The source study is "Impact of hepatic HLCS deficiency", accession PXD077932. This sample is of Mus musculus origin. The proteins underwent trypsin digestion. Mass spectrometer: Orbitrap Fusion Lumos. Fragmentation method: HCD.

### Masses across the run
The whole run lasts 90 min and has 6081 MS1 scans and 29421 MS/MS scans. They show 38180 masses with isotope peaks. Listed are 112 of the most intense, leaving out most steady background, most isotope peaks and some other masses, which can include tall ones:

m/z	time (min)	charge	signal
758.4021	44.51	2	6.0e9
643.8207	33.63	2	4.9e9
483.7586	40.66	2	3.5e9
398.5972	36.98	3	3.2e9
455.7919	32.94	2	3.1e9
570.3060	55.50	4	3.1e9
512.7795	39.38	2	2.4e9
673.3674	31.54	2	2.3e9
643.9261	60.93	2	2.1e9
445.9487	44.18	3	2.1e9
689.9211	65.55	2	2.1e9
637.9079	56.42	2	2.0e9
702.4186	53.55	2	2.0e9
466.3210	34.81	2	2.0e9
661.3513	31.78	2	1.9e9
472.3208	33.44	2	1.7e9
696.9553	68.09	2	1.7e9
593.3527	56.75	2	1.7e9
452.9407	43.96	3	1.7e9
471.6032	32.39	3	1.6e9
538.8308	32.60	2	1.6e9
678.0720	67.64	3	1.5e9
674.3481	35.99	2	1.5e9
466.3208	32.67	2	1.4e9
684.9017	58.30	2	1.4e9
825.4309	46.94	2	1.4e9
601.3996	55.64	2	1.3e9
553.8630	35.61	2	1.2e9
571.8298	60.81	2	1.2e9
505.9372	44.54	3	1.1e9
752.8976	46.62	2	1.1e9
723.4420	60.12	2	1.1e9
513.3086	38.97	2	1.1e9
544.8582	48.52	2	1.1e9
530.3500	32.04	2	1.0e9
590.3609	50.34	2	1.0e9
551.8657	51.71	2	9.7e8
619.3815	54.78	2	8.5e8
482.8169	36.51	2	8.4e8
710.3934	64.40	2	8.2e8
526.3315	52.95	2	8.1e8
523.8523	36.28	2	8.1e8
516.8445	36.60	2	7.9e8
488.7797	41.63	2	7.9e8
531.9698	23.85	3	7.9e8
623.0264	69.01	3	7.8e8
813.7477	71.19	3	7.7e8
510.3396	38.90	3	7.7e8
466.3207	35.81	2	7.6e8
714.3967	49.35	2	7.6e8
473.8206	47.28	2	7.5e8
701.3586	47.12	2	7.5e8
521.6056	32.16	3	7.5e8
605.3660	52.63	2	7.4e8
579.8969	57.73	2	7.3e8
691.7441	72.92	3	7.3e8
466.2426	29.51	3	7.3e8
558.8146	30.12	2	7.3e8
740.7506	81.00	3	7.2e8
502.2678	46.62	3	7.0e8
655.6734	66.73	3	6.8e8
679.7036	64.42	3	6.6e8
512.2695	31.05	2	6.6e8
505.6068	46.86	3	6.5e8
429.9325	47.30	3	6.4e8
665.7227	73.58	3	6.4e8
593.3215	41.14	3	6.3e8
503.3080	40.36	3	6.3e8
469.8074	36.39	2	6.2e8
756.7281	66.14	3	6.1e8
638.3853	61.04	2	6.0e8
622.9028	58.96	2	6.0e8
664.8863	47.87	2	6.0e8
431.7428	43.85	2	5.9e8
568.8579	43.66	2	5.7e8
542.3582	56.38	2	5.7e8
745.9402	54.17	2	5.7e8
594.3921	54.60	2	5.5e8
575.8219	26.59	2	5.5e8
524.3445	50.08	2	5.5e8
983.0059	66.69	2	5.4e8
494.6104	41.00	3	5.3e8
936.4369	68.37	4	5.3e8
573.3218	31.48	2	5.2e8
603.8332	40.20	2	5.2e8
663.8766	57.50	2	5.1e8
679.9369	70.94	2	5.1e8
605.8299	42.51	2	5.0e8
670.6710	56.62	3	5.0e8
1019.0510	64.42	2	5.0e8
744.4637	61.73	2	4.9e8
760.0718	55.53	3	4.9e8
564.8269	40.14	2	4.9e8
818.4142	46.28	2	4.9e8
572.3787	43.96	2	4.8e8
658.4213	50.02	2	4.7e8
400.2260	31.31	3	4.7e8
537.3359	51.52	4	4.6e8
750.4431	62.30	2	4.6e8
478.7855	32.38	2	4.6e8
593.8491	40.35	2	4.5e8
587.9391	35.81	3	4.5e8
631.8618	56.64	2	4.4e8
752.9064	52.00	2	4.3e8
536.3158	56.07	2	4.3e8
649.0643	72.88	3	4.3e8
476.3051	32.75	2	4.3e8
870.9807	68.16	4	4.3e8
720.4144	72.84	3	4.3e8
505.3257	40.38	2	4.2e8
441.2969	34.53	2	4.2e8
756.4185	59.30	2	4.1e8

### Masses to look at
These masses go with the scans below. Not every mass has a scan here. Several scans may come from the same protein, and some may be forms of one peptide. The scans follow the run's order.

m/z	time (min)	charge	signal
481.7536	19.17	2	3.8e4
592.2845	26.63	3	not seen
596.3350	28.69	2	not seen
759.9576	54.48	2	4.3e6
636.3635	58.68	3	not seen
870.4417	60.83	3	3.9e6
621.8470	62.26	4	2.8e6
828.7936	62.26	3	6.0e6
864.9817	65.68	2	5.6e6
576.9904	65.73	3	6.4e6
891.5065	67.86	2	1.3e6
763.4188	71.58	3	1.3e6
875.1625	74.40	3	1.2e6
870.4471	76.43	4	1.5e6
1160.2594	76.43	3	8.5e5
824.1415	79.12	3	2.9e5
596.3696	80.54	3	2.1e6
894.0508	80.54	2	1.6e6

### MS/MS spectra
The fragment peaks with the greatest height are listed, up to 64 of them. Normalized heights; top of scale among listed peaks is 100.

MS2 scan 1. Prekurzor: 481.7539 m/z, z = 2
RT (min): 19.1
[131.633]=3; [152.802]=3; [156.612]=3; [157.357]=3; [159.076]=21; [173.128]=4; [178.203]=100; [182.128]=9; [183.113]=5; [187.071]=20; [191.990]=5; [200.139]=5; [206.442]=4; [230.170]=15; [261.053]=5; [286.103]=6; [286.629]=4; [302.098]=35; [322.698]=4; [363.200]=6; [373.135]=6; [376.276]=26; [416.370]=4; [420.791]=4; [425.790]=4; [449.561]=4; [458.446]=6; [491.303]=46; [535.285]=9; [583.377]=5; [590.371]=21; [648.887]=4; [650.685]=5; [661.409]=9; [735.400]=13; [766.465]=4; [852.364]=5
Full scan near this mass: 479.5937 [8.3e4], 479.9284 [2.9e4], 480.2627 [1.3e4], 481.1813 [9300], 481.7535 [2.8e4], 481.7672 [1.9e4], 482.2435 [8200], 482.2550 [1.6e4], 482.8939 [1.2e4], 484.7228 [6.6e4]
Explained peaks:
y1: 376.276
y2: 491.303
y3: 590.371
y4: 661.409
b2: 187.071
b3: 302.098
b4: 373.135
y4-NH3²⁺: 322.698
a2: 159.076
tag ion: 230.170
Best candidate: DADAVDK[TMT6plex], 0.98
Protein: Protein S100-A1 (S100a1, P56565)

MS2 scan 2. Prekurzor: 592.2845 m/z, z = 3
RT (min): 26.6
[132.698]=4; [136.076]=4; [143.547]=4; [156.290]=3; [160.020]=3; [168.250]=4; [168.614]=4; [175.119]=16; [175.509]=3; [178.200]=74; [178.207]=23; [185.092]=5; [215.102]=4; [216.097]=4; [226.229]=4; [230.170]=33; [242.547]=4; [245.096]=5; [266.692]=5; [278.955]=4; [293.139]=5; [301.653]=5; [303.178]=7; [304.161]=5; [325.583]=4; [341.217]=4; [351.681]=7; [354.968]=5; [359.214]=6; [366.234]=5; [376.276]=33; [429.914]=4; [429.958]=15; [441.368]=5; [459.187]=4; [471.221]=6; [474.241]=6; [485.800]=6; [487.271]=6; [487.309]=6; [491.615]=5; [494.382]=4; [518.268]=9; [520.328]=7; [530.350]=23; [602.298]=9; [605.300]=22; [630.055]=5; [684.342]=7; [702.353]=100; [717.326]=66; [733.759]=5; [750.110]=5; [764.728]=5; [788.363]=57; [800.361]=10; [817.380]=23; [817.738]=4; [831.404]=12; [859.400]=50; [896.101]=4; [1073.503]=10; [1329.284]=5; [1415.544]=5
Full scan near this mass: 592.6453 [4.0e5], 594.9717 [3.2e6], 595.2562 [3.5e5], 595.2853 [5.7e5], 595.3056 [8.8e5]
Explained peaks:
y1: 175.119
y3: 303.178
y5: 518.268
y6: 605.300
y7: 702.353
y7²⁺: 351.681
y8: 817.380
b1: 359.214
b2: 487.271
b3: 602.298
b4: 717.326
b5: 788.363
b6: 859.400
b8: 1073.503
y7-H2O: 684.342
y8-NH3: 800.361
a6: 831.404
internal-PS: 185.092
internal-VD: 215.102
internal-SQ: 216.097
internal-PSSQA: 471.221
tag ion: 230.170
Best candidate: [TMT6plex]-EQDDAAVDPSSQAGR, 0.99
Protein: Protein Noxp20 (Fam114a1, Q9D281)

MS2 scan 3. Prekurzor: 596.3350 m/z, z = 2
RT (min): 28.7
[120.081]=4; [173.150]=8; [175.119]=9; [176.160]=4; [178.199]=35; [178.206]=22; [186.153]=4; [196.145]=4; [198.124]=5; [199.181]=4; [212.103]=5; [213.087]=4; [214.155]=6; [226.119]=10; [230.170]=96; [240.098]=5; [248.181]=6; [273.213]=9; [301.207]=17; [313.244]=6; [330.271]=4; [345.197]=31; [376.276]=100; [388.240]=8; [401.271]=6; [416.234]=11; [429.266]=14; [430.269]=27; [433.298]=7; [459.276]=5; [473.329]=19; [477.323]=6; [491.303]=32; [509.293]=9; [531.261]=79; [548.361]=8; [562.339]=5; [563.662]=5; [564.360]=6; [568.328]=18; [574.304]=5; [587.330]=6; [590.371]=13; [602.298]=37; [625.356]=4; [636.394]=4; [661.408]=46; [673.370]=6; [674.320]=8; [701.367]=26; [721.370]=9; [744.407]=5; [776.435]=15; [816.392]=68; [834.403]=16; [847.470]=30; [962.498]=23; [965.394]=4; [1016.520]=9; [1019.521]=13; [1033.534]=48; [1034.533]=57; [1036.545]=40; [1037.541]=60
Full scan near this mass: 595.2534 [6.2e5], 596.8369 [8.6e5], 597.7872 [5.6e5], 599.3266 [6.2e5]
Relative to scan 1, this peptide measures about 229.16 Da heavier. The peaks in common include scan 1's y1, y2, y3 and y4. Shifted by that mass: scan 1's b2 to 416.234, b3 to 531.261, b4 to 602.298.
Explained peaks:
y1: 376.276
y2: 491.303
y3: 590.371
y4: 661.408
y5: 776.435
y6: 847.470
b1: 345.197
b2: 416.234
b3: 531.261
b4: 602.298
b5: 701.367
b6: 816.392
a2: 388.240
a4: 574.304
a5: 673.370
parent-H2O²⁺: 587.330
tag ion: 230.170
Best candidate: [TMT6plex]-DADAVDK[TMT6plex], 0.99
Protein: Protein S100-A1 (S100a1, P56565)

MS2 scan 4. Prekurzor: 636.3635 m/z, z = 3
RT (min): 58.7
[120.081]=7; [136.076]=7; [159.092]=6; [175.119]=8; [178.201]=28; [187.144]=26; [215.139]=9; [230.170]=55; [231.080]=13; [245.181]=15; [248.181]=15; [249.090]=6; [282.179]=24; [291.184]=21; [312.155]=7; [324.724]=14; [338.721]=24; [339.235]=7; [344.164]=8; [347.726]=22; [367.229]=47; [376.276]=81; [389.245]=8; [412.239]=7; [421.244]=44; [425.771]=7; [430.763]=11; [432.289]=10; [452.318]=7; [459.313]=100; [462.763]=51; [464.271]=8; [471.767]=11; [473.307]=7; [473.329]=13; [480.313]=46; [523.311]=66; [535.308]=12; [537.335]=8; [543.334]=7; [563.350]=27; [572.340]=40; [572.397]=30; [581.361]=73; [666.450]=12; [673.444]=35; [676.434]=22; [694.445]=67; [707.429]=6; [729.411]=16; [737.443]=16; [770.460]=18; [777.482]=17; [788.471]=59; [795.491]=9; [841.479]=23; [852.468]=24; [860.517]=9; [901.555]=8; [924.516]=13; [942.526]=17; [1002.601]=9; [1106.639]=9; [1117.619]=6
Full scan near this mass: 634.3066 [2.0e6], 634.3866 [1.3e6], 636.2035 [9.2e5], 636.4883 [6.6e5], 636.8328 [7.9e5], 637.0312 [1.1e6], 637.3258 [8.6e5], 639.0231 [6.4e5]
Explained peaks:
y1: 376.276
y2: 523.311
y4: 737.443
y5: 852.468
b1: 367.229
b2: 480.313
b3: 581.361
b3²⁺: 291.184
b4: 694.445
b4²⁺: 347.726
b5: 841.479
b5²⁺: 421.244
b6: 942.526
b6²⁺: 471.767
y2-CH4SO: 459.313
y3-CH4SO: 572.397
y4-CH4SO: 673.444
y5-CH4SO: 788.471
y6-CH4SO: 901.555
y7-CH4SO: 1002.601
b3-H2O: 563.350
b3-H2O²⁺: 282.179
b4-H2O: 676.434
b4-H2O²⁺: 338.721
b5-CH4SO: 777.482
b5-H2O²⁺: 412.239
b6-H2O: 924.516
b6-H2O²⁺: 462.763
b8-CH4SO: 1106.639
a1: 339.235
a2: 452.318
a4: 666.450
internal-IT-CO: 187.144
internal-IT: 215.139
internal-M[Oxidation]T-H2O: 231.080
internal-M[Oxidation]T: 249.090
tag ion: 230.170
Best candidate: [TMT6plex]-HITLM[Oxidation]TLDTIM[Oxidation]K[TMT6plex], 0.99
Protein: Cytochrome P450 4A12A (Cyp4a12a, Q91WL5) (or a close relative)

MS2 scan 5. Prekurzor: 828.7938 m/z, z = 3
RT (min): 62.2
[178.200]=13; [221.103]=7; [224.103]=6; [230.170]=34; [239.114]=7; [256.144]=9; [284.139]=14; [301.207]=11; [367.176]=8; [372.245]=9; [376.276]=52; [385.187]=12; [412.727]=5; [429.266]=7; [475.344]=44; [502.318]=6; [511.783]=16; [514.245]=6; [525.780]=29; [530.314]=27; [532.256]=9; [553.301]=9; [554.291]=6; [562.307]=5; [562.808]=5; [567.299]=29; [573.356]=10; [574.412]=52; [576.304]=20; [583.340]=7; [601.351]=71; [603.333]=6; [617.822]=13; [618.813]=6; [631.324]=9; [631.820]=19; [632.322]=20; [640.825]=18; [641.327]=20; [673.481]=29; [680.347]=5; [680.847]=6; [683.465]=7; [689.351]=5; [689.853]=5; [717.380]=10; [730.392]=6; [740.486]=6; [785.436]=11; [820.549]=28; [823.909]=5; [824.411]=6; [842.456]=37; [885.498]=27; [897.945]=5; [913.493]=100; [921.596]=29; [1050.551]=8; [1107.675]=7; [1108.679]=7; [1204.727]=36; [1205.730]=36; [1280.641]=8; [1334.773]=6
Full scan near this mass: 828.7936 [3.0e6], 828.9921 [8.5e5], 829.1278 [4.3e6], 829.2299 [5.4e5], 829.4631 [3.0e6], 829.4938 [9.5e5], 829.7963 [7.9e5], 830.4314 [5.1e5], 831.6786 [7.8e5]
Explained peaks:
y1: 376.276
y2: 475.344
y3: 574.412
y4: 673.481
y5: 820.549
y6: 921.596
y7: 1107.675
y8: 1204.727
b1: 301.207
b2: 372.245
b3: 429.266
b4: 530.314
b5: 601.351
b7: 785.436
b8: 842.456
b9: 913.493
b10: 1050.551
b10²⁺: 525.780
b11²⁺: 576.304
b12: 1280.641
b12²⁺: 640.825
b13²⁺: 689.351
b5-H2O: 583.340
b11-H2O²⁺: 567.299
b12-H2O²⁺: 631.820
b13-H2O²⁺: 680.347
b15-H2O²⁺: 823.909
a4: 502.318
a5: 573.356
a9: 885.498
internal-HT-H2O: 221.103
internal-HT: 239.114
internal-PW-CO: 256.144
internal-PW: 284.139
internal-PWT-H2O: 367.176
internal-PWT: 385.187
internal-PWTF: 532.256
internal-PWTFV: 631.324
internal-PWTFVV: 730.392
tag ion: 230.170
b12-H2O²⁺+i: 632.322
b12²⁺+i: 641.327
b13-H2O²⁺+i: 680.847
b13²⁺+i: 689.853
b15-H2O²⁺+i: 824.411
y7+i: 1108.679
y8+i: 1205.730
Best candidate: [TMT6plex]-AAGTAPSGAHTEPWTFVVVK[TMT6plex], 0.99
Protein: Iodotyrosine deiodinase 1 (Iyd, Q9DCX8)
Probably co-isolated: [TMT6plex]-EMLNISGPPLK[TMT6plex], 2+, precursor 828.99. Ions: b3 603.333, y4 683.465, b4 717.380, y5 740.486

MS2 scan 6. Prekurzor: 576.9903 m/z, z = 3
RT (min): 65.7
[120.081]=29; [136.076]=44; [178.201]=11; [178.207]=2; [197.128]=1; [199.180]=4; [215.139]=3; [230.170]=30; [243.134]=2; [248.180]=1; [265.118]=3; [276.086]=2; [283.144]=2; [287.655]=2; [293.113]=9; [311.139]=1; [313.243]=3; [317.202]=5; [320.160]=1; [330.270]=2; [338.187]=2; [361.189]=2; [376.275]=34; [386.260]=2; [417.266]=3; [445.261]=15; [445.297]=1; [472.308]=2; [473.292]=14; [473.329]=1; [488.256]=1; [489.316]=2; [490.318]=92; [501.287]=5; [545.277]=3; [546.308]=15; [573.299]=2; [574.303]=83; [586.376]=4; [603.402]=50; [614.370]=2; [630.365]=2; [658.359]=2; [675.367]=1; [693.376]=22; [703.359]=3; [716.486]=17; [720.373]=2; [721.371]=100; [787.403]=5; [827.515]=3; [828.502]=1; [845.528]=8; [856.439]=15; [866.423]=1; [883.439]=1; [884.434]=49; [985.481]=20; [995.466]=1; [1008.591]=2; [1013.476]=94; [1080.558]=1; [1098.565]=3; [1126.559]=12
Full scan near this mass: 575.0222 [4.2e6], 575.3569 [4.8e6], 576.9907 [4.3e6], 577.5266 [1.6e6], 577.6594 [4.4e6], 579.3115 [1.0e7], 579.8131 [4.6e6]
Explained peaks:
y1: 376.275
y2: 490.318
y3: 603.402
y4: 716.486
y5: 845.528
y6: 1008.591
b1: 317.202
b2: 445.261
b3: 574.303
b4: 721.371
b5: 884.434
b6: 1013.476
b7: 1126.559
y2-H2O: 472.308
y2-NH3: 473.292
y3-NH3: 586.376
y5-H2O: 827.515
y5-NH3: 828.502
b4-H2O: 703.359
b5-H2O: 866.423
b6-H2O: 995.466
a2: 417.266
a3: 546.308
a4: 693.376
a5: 856.439
a6: 985.481
a7: 1098.565
internal-EL-CO: 215.139
internal-EL: 243.134
internal-YE-CO: 265.118
internal-FY-CO: 283.144
internal-YE: 293.113
internal-FY: 311.139
immonium F: 120.081
immonium Y: 136.076
tag ion: 230.170
Best candidate: [TMT6plex]-SQEFYELLNK[TMT6plex], 0.99
Protein: Iodotyrosine deiodinase 1 (Iyd, Q9DCX8)

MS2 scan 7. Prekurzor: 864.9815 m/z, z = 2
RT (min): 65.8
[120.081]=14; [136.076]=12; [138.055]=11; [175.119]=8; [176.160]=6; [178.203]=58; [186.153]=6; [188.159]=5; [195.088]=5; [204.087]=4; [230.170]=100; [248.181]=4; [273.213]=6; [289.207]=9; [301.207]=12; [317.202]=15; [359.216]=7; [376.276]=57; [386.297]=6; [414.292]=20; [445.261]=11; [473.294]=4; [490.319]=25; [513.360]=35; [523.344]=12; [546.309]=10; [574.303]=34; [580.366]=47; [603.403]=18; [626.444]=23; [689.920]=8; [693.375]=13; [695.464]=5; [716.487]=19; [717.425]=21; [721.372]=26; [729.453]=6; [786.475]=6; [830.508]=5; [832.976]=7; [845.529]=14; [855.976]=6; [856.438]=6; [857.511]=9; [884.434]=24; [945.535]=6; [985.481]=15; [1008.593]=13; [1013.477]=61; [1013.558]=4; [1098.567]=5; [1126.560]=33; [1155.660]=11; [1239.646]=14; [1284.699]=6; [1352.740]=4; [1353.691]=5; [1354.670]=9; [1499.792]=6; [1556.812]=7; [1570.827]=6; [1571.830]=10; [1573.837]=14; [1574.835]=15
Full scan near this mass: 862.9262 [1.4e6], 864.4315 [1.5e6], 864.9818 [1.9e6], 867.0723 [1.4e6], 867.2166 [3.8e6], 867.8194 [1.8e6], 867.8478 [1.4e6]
Same neutral mass as scan 6, at another charge and at about the same time. The peaks in common include scan 6's b6, b7, y1, y2, y3, y4, y5 and y6.
Explained peaks:
y1: 376.276
y2: 490.319
y3: 603.403
y4: 716.487
y5: 845.529
y6: 1008.593
y7: 1155.660
y8: 1284.699
b1: 317.202
b2: 445.261
b3: 574.303
b4: 721.372
b5: 884.434
b6: 1013.477
b7: 1126.560
b8: 1239.646
b9: 1353.691
y2-NH3: 473.294
a1: 289.207
a3: 546.309
a4: 693.375
a5: 856.438
a6: 985.481
a7: 1098.567
parent-H2O²⁺: 855.976
immonium F: 120.081
immonium Y: 136.076
tag ion: 230.170
Best candidate: [TMT6plex]-SQEFYELLNK[TMT6plex], 0.99
Protein: Iodotyrosine deiodinase 1 (Iyd, Q9DCX8)

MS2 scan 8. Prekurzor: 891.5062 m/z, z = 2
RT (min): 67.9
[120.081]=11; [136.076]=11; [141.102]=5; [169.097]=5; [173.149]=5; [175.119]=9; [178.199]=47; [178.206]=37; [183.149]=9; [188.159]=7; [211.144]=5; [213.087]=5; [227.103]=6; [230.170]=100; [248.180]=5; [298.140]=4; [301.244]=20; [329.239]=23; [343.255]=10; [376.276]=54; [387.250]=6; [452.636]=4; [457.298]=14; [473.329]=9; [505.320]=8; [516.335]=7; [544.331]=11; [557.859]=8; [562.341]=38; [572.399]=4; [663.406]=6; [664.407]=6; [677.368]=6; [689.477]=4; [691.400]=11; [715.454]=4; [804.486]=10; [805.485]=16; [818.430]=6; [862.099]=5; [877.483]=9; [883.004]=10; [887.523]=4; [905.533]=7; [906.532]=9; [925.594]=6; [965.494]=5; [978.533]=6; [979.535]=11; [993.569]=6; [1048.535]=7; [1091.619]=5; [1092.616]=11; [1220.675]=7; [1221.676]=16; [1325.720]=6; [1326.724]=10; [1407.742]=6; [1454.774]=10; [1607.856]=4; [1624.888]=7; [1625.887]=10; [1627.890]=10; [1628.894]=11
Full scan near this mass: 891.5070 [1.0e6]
Explained peaks:
y1: 376.276
y2: 505.320
y3: 562.341
y4: 677.368
y6: 877.483
y7: 978.533
y8: 1091.619
y10: 1325.720
b1: 329.239
b2: 457.298
b3: 544.331
b4: 691.400
b5: 804.486
b6: 905.533
b9: 1220.675
b6-H2O: 887.523
a1: 301.244
a3: 516.335
a4: 663.406
immonium F: 120.081
tag ion: 230.170
Best candidate: [TMT6plex]-VQSFLTSLDGEK[TMT6plex], 0.99
Protein: Protein Noxp20 (Fam114a1, Q9D281)

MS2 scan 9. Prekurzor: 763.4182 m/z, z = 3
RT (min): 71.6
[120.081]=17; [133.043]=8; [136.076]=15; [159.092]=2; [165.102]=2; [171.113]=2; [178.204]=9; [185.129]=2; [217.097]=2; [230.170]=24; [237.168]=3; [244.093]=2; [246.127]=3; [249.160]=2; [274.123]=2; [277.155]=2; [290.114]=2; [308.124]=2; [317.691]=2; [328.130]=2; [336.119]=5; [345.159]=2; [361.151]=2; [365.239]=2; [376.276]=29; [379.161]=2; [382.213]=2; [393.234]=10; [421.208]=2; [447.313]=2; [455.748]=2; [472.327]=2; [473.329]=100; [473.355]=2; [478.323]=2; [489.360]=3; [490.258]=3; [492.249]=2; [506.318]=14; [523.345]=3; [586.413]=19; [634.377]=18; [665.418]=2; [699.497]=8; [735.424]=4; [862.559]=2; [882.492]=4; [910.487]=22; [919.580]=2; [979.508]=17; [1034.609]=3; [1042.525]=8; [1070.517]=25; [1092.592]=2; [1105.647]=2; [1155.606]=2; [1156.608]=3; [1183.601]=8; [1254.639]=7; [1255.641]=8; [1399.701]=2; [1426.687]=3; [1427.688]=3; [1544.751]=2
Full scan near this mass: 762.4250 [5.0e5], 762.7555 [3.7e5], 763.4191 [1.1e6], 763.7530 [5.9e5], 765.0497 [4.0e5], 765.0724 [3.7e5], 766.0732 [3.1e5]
Explained peaks:
y1: 376.276
y2: 473.329
y2²⁺: 237.168
y3: 586.413
y4: 699.497
y5: 862.559
y6: 919.580
y7: 1034.609
y8: 1105.647
b1: 393.234
b2: 506.318
b3: 634.377
b5: 910.487
b6: 1070.517
b7: 1183.601
b8: 1254.639
b10: 1426.687
a1: 365.239
a2: 478.323
a5: 882.492
a6: 1042.525
a7: 1155.606
internal-LA: 185.129
internal-AN[Deamidated]G: 244.093
internal-C[Carbamidomethyl]L-CO: 246.127
internal-YL-CO: 249.160
internal-C[Carbamidomethyl]L: 274.123
internal-YL: 277.155
internal-N[Deamidated]GY: 336.119
internal-C[Carbamidomethyl]LA: 345.159
immonium F: 120.081
immonium C(cam): 133.043
immonium Y: 136.076
tag ion: 230.170
b8+i: 1255.641
b10+i: 1427.688
Best candidate: [TMT6plex]-YIQEFC[Carbamidomethyl]LAN[Deamidated]GYLLPK[TMT6plex], 0.99
Protein: Interferon-inducible GTPase 1 (Iigp1, Q9QZ85)

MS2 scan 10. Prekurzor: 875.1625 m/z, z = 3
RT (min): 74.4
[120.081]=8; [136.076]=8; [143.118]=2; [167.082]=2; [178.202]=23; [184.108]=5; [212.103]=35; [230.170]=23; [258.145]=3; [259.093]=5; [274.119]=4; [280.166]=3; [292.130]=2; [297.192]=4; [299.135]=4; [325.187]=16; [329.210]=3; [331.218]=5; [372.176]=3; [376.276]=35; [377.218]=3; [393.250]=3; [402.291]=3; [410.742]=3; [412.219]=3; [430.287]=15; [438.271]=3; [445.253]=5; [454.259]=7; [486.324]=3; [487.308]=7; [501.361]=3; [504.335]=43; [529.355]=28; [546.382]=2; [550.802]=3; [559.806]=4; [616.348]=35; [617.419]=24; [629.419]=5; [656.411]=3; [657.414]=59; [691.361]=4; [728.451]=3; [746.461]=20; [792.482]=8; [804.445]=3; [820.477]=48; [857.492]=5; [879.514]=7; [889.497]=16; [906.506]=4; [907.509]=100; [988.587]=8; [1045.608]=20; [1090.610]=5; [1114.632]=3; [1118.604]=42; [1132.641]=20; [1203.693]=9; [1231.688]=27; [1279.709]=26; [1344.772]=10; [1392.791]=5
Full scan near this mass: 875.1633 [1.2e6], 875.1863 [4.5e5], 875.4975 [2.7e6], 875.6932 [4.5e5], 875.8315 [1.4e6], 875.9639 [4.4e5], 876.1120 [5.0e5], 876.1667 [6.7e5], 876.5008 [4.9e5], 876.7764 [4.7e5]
Explained peaks:
y1: 376.276
y2: 504.335
y3: 617.419
y4: 746.461
y6: 988.587
y7: 1045.608
y8: 1132.641
y9: 1279.709
y10: 1392.791
b1: 331.218
b2: 430.287
b3: 529.355
b4: 657.414
b5: 820.477
b6: 907.509
b8: 1118.604
b9: 1231.688
b10: 1344.772
y2-H2O: 486.324
y2-NH3: 487.308
y4-H2O: 728.451
y5-H2O: 857.492
y8-H2O: 1114.632
b6-H2O: 889.497
a2: 402.291
a3: 501.361
a4: 629.419
a5: 792.482
a6: 879.514
a8: 1090.610
a9: 1203.693
internal-PN-CO: 184.108
internal-PN: 212.103
internal-SGI: 258.145
internal-EE: 259.093
internal-QY: 292.130
internal-SPN: 299.135
internal-PNL: 325.187
internal-IEE: 372.176
internal-SPNL: 412.219
internal-PNLI: 438.271
immonium F: 120.081
immonium Y: 136.076
tag ion: 230.170
Best candidate: [TMT6plex]-TVVQYSPNLIFSGIEEIQK[TMT6plex], 0.99
Protein: Integrin alpha-1 (Itga1, Q3V3R4)

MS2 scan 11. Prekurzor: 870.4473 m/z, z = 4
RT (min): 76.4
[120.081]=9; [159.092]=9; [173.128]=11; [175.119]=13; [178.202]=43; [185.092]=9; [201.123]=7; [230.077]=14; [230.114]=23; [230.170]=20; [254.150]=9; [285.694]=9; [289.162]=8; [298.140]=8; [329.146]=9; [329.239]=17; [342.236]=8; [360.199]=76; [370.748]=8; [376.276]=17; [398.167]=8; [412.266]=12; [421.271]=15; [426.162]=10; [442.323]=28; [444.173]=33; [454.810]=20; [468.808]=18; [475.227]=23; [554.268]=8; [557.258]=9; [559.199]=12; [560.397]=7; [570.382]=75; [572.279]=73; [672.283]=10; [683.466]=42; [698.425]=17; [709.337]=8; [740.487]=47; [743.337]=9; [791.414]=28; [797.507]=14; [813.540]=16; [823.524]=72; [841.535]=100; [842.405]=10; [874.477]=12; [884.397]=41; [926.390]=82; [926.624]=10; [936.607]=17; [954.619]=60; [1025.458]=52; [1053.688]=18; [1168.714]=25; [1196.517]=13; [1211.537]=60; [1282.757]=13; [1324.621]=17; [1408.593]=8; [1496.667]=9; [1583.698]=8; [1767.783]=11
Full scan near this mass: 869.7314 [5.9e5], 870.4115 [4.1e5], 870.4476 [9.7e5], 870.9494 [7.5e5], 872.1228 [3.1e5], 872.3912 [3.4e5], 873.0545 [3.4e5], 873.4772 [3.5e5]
Explained peaks:
y1: 175.119
y3: 360.199
y4: 475.227
y5: 572.279
y6: 709.337
y8: 926.390
y9: 1025.458
y10: 1211.537
y11: 1324.621
y13: 1496.667
y14: 1583.698
y16: 1767.783
y16²⁺: 884.397
b1: 329.239
b2: 442.323
b3: 570.382
b4: 683.466
b5: 740.487
b6: 841.535
b7: 954.619
b8: 1053.688
b9: 1168.714
b10: 1282.757
b6-H2O: 823.524
b7-H2O: 936.607
a6: 813.540
a7: 926.624
internal-LS-CO: 173.128
internal-PS: 185.092
internal-LS: 201.123
internal-DN: 230.077
internal-VDN: 329.146
internal-PN[Deamidated]GQ: 398.167
internal-PSSGD: 444.173
internal-PSSGDI: 557.258
immonium W: 159.092
tag ion: 230.170
Best candidate: [TMT6plex]-VLQLGTLVDNLSIDPSSGDIWVGC[Carbamidomethyl]HPN[Deamidated]GQR at M+1, 0.90
Protein: Serum paraoxonase/arylesterase 2 (Pon2, Q62086)

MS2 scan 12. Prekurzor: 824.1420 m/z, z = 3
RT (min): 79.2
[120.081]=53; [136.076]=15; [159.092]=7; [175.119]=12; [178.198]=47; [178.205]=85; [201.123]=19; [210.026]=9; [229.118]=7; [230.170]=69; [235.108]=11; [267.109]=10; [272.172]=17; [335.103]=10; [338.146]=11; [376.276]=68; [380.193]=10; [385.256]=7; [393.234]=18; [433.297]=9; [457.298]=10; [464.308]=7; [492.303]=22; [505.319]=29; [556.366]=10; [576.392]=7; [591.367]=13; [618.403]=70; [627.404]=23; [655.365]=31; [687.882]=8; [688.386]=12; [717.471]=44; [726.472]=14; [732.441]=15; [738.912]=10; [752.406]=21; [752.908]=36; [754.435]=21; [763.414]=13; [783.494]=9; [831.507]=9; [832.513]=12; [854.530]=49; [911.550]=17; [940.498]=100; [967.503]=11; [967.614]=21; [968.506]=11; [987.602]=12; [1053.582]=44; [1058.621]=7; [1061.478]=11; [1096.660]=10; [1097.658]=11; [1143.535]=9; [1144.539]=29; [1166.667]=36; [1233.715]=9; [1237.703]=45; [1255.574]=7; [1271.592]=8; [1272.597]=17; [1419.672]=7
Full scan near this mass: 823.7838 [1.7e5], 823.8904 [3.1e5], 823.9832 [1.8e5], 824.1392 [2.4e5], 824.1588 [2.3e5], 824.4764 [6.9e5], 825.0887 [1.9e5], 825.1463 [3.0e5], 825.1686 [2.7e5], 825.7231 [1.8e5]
Explained peaks:
y1: 376.276
y2: 505.319
y3: 618.403
y4: 717.471
y5: 854.530
y6: 967.614
y7: 1096.660
y8: 1233.715
b1: 393.234
b2: 492.303
b3: 655.365
b4: 754.435
b6: 940.498
b7: 1053.582
b8: 1166.667
b9: 1237.703
b10²⁺: 687.882
b11²⁺: 752.406
a2: 464.308
internal-DI-CO: 201.123
internal-DI: 229.118
internal-HE: 267.109
internal-AHE: 338.146
internal-HEI: 380.193
immonium Y: 136.076
tag ion: 230.170
b10²⁺+i: 688.386
b11²⁺+i: 752.908
y7+i: 1097.658
Best candidate: [TMT6plex]-YVYVADILAHEIHVLEK[TMT6plex], 0.99
Protein: Serum paraoxonase/arylesterase 2 (Pon2, Q62086)

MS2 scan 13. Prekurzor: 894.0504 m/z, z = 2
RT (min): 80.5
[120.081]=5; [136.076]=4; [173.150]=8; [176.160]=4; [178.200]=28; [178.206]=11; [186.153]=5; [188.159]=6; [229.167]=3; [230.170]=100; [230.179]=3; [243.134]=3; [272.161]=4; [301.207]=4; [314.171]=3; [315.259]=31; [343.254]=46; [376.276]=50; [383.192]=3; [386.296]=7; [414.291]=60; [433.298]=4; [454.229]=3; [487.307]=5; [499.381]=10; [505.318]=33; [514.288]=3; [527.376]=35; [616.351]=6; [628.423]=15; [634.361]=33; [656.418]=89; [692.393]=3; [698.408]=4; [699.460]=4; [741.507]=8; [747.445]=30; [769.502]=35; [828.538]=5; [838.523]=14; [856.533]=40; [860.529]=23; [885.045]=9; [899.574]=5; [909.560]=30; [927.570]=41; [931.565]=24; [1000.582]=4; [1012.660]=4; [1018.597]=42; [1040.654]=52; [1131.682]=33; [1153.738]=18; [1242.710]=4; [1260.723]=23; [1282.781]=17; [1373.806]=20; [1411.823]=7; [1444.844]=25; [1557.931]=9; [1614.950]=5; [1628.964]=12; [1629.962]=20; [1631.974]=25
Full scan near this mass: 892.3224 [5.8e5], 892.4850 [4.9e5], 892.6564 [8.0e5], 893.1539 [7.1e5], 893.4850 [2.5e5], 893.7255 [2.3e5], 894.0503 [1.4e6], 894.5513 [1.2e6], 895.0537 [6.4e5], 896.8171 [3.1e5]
Explained peaks:
y1: 376.276
y2: 505.318
y3: 634.361
y4: 747.445
y5: 860.529
y6: 931.565
y7: 1018.597
y8: 1131.682
y9: 1260.723
y10: 1373.806
y11: 1444.844
b1: 343.254
b2: 414.291
b3: 527.376
b4: 656.418
b5: 769.502
b6: 856.533
b7: 927.570
b8: 1040.654
b9: 1153.738
b10: 1282.781
b11: 1411.823
y2-H2O: 487.307
y3-H2O: 616.351
y7-H2O: 1000.582
y9-H2O: 1242.710
b6-H2O: 838.523
b7-H2O: 909.560
a1: 315.259
a2: 386.296
a3: 499.381
a4: 628.423
a5: 741.507
a6: 828.538
a7: 899.574
a8: 1012.660
parent-H2O²⁺: 885.045
internal-LE: 243.134
internal-LSA: 272.161
internal-ALE: 314.171
tag ion: 230.170
Best candidate: [TMT6plex]-LALELSALIEEK[TMT6plex], 0.99
Protein: Melanoma inhibitory activity protein 2 (Mia2, Q91ZV0)

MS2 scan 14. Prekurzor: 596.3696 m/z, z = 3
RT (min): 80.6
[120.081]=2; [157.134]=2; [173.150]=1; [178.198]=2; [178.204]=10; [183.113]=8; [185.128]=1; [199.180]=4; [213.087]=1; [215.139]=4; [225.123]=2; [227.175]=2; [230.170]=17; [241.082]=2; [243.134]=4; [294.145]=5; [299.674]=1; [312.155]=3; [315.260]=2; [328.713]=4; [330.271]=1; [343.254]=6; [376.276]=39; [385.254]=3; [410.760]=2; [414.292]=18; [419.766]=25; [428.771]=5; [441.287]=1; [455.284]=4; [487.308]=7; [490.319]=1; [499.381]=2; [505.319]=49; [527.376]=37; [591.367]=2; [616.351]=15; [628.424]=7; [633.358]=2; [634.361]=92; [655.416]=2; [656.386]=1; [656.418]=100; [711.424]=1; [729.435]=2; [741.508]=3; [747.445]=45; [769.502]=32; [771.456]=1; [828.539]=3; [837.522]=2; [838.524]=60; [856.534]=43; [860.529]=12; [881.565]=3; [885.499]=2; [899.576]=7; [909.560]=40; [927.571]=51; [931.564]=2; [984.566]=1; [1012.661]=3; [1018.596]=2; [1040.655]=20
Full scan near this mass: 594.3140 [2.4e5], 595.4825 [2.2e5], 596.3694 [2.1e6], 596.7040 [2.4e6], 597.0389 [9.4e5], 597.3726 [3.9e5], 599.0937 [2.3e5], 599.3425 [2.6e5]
The same neutral mass as scan 13, at another charge and at about the same time. The peaks in common include scan 13's b8, y1, y2, y3, y4, y5, y6 and y7.
Explained peaks:
y1: 376.276
y2: 505.319
y3: 634.361
y4: 747.445
y5: 860.529
y6: 931.564
y7: 1018.596
b1: 343.254
b2: 414.292
b3: 527.376
b4: 656.418
b5: 769.502
b6: 856.534
b7: 927.571
b8: 1040.655
y2-H2O: 487.308
y3-H2O: 616.351
y4-H2O: 729.435
b6-H2O: 838.524
b7-H2O: 909.560
a1: 315.260
a3: 499.381
a4: 628.424
a5: 741.508
a6: 828.539
a7: 899.576
a8: 1012.661
internal-AL-CO: 157.134
internal-AL: 185.128
internal-LI-CO: 199.180
internal-LE-CO: 215.139
internal-LE-H2O: 225.123
internal-LI: 227.175
internal-LE: 243.134
tag ion: 230.170
Best candidate: [TMT6plex]-LALELSALIEEK[TMT6plex], 0.99
Protein: Melanoma inhibitory activity protein 2 (Mia2, Q91ZV0)

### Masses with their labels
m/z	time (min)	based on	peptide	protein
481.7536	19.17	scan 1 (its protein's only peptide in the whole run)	DADAVDK[TMT6plex]	S100a1 (rests on one peptide)
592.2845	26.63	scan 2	[TMT6plex]-EQDDAAVDPSSQAGR	Fam114a1
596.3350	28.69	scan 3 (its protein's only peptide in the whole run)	[TMT6plex]-DADAVDK[TMT6plex]	S100a1 (rests on one peptide)
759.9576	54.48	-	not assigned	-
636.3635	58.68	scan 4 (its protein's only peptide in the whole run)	[TMT6plex]-HITLM[Oxidation]TLDTIM[Oxidation]K[TMT6plex]	Cyp4a12a (or a close relative) (rests on one peptide)
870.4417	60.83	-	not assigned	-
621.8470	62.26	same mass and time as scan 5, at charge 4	[TMT6plex]-AAGTAPSGAHTEPWTFVVVK[TMT6plex]	Iyd
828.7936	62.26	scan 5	[TMT6plex]-AAGTAPSGAHTEPWTFVVVK[TMT6plex]	Iyd
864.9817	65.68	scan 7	[TMT6plex]-SQEFYELLNK[TMT6plex]	Iyd
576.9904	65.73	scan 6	[TMT6plex]-SQEFYELLNK[TMT6plex]	Iyd
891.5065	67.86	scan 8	[TMT6plex]-VQSFLTSLDGEK[TMT6plex]	Fam114a1
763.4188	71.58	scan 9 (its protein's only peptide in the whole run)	[TMT6plex]-YIQEFC[Carbamidomethyl]LAN[Deamidated]GYLLPK[TMT6plex]	Iigp1 (rests on one peptide)
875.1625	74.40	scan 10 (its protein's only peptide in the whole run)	[TMT6plex]-TVVQYSPNLIFSGIEEIQK[TMT6plex]	Itga1 (rests on one peptide)
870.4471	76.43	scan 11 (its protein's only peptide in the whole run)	[TMT6plex]-VLQLGTLVDNLSIDPSSGDIWVGC[Carbamidomethyl]HPN[Deamidated]GQR at M+1	Pon2 (rests on one peptide)
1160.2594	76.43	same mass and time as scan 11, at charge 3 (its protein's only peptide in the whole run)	[TMT6plex]-VLQLGTLVDNLSIDPSSGDIWVGC[Carbamidomethyl]HPN[Deamidated]GQR at M+1	Pon2 (rests on one peptide)
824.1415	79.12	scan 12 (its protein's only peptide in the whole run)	[TMT6plex]-YVYVADILAHEIHVLEK[TMT6plex]	Pon2 (rests on one peptide)
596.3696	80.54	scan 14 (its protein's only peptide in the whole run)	[TMT6plex]-LALELSALIEEK[TMT6plex]	Mia2 (rests on one peptide)
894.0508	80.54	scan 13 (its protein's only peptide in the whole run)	[TMT6plex]-LALELSALIEEK[TMT6plex]	Mia2 (rests on one peptide)

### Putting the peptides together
- Scans 2 and 8: 2 peptides of Protein Noxp20 (Fam114a1, Q9D281). These scans cover residues 112-126 and 317-328 of its 569 residues.
- Scans 5, 6 and 7: 2 peptides of Iodotyrosine deiodinase 1 (Iyd, Q9DCX8). These scans cover residues 86-95 and 118-137 of its 285 residues.
- Scans 11 and 12: 2 peptides of Serum paraoxonase/arylesterase 2 (Pon2, Q62086). These scans cover residues 233-249 and 260-289 of its 354 residues.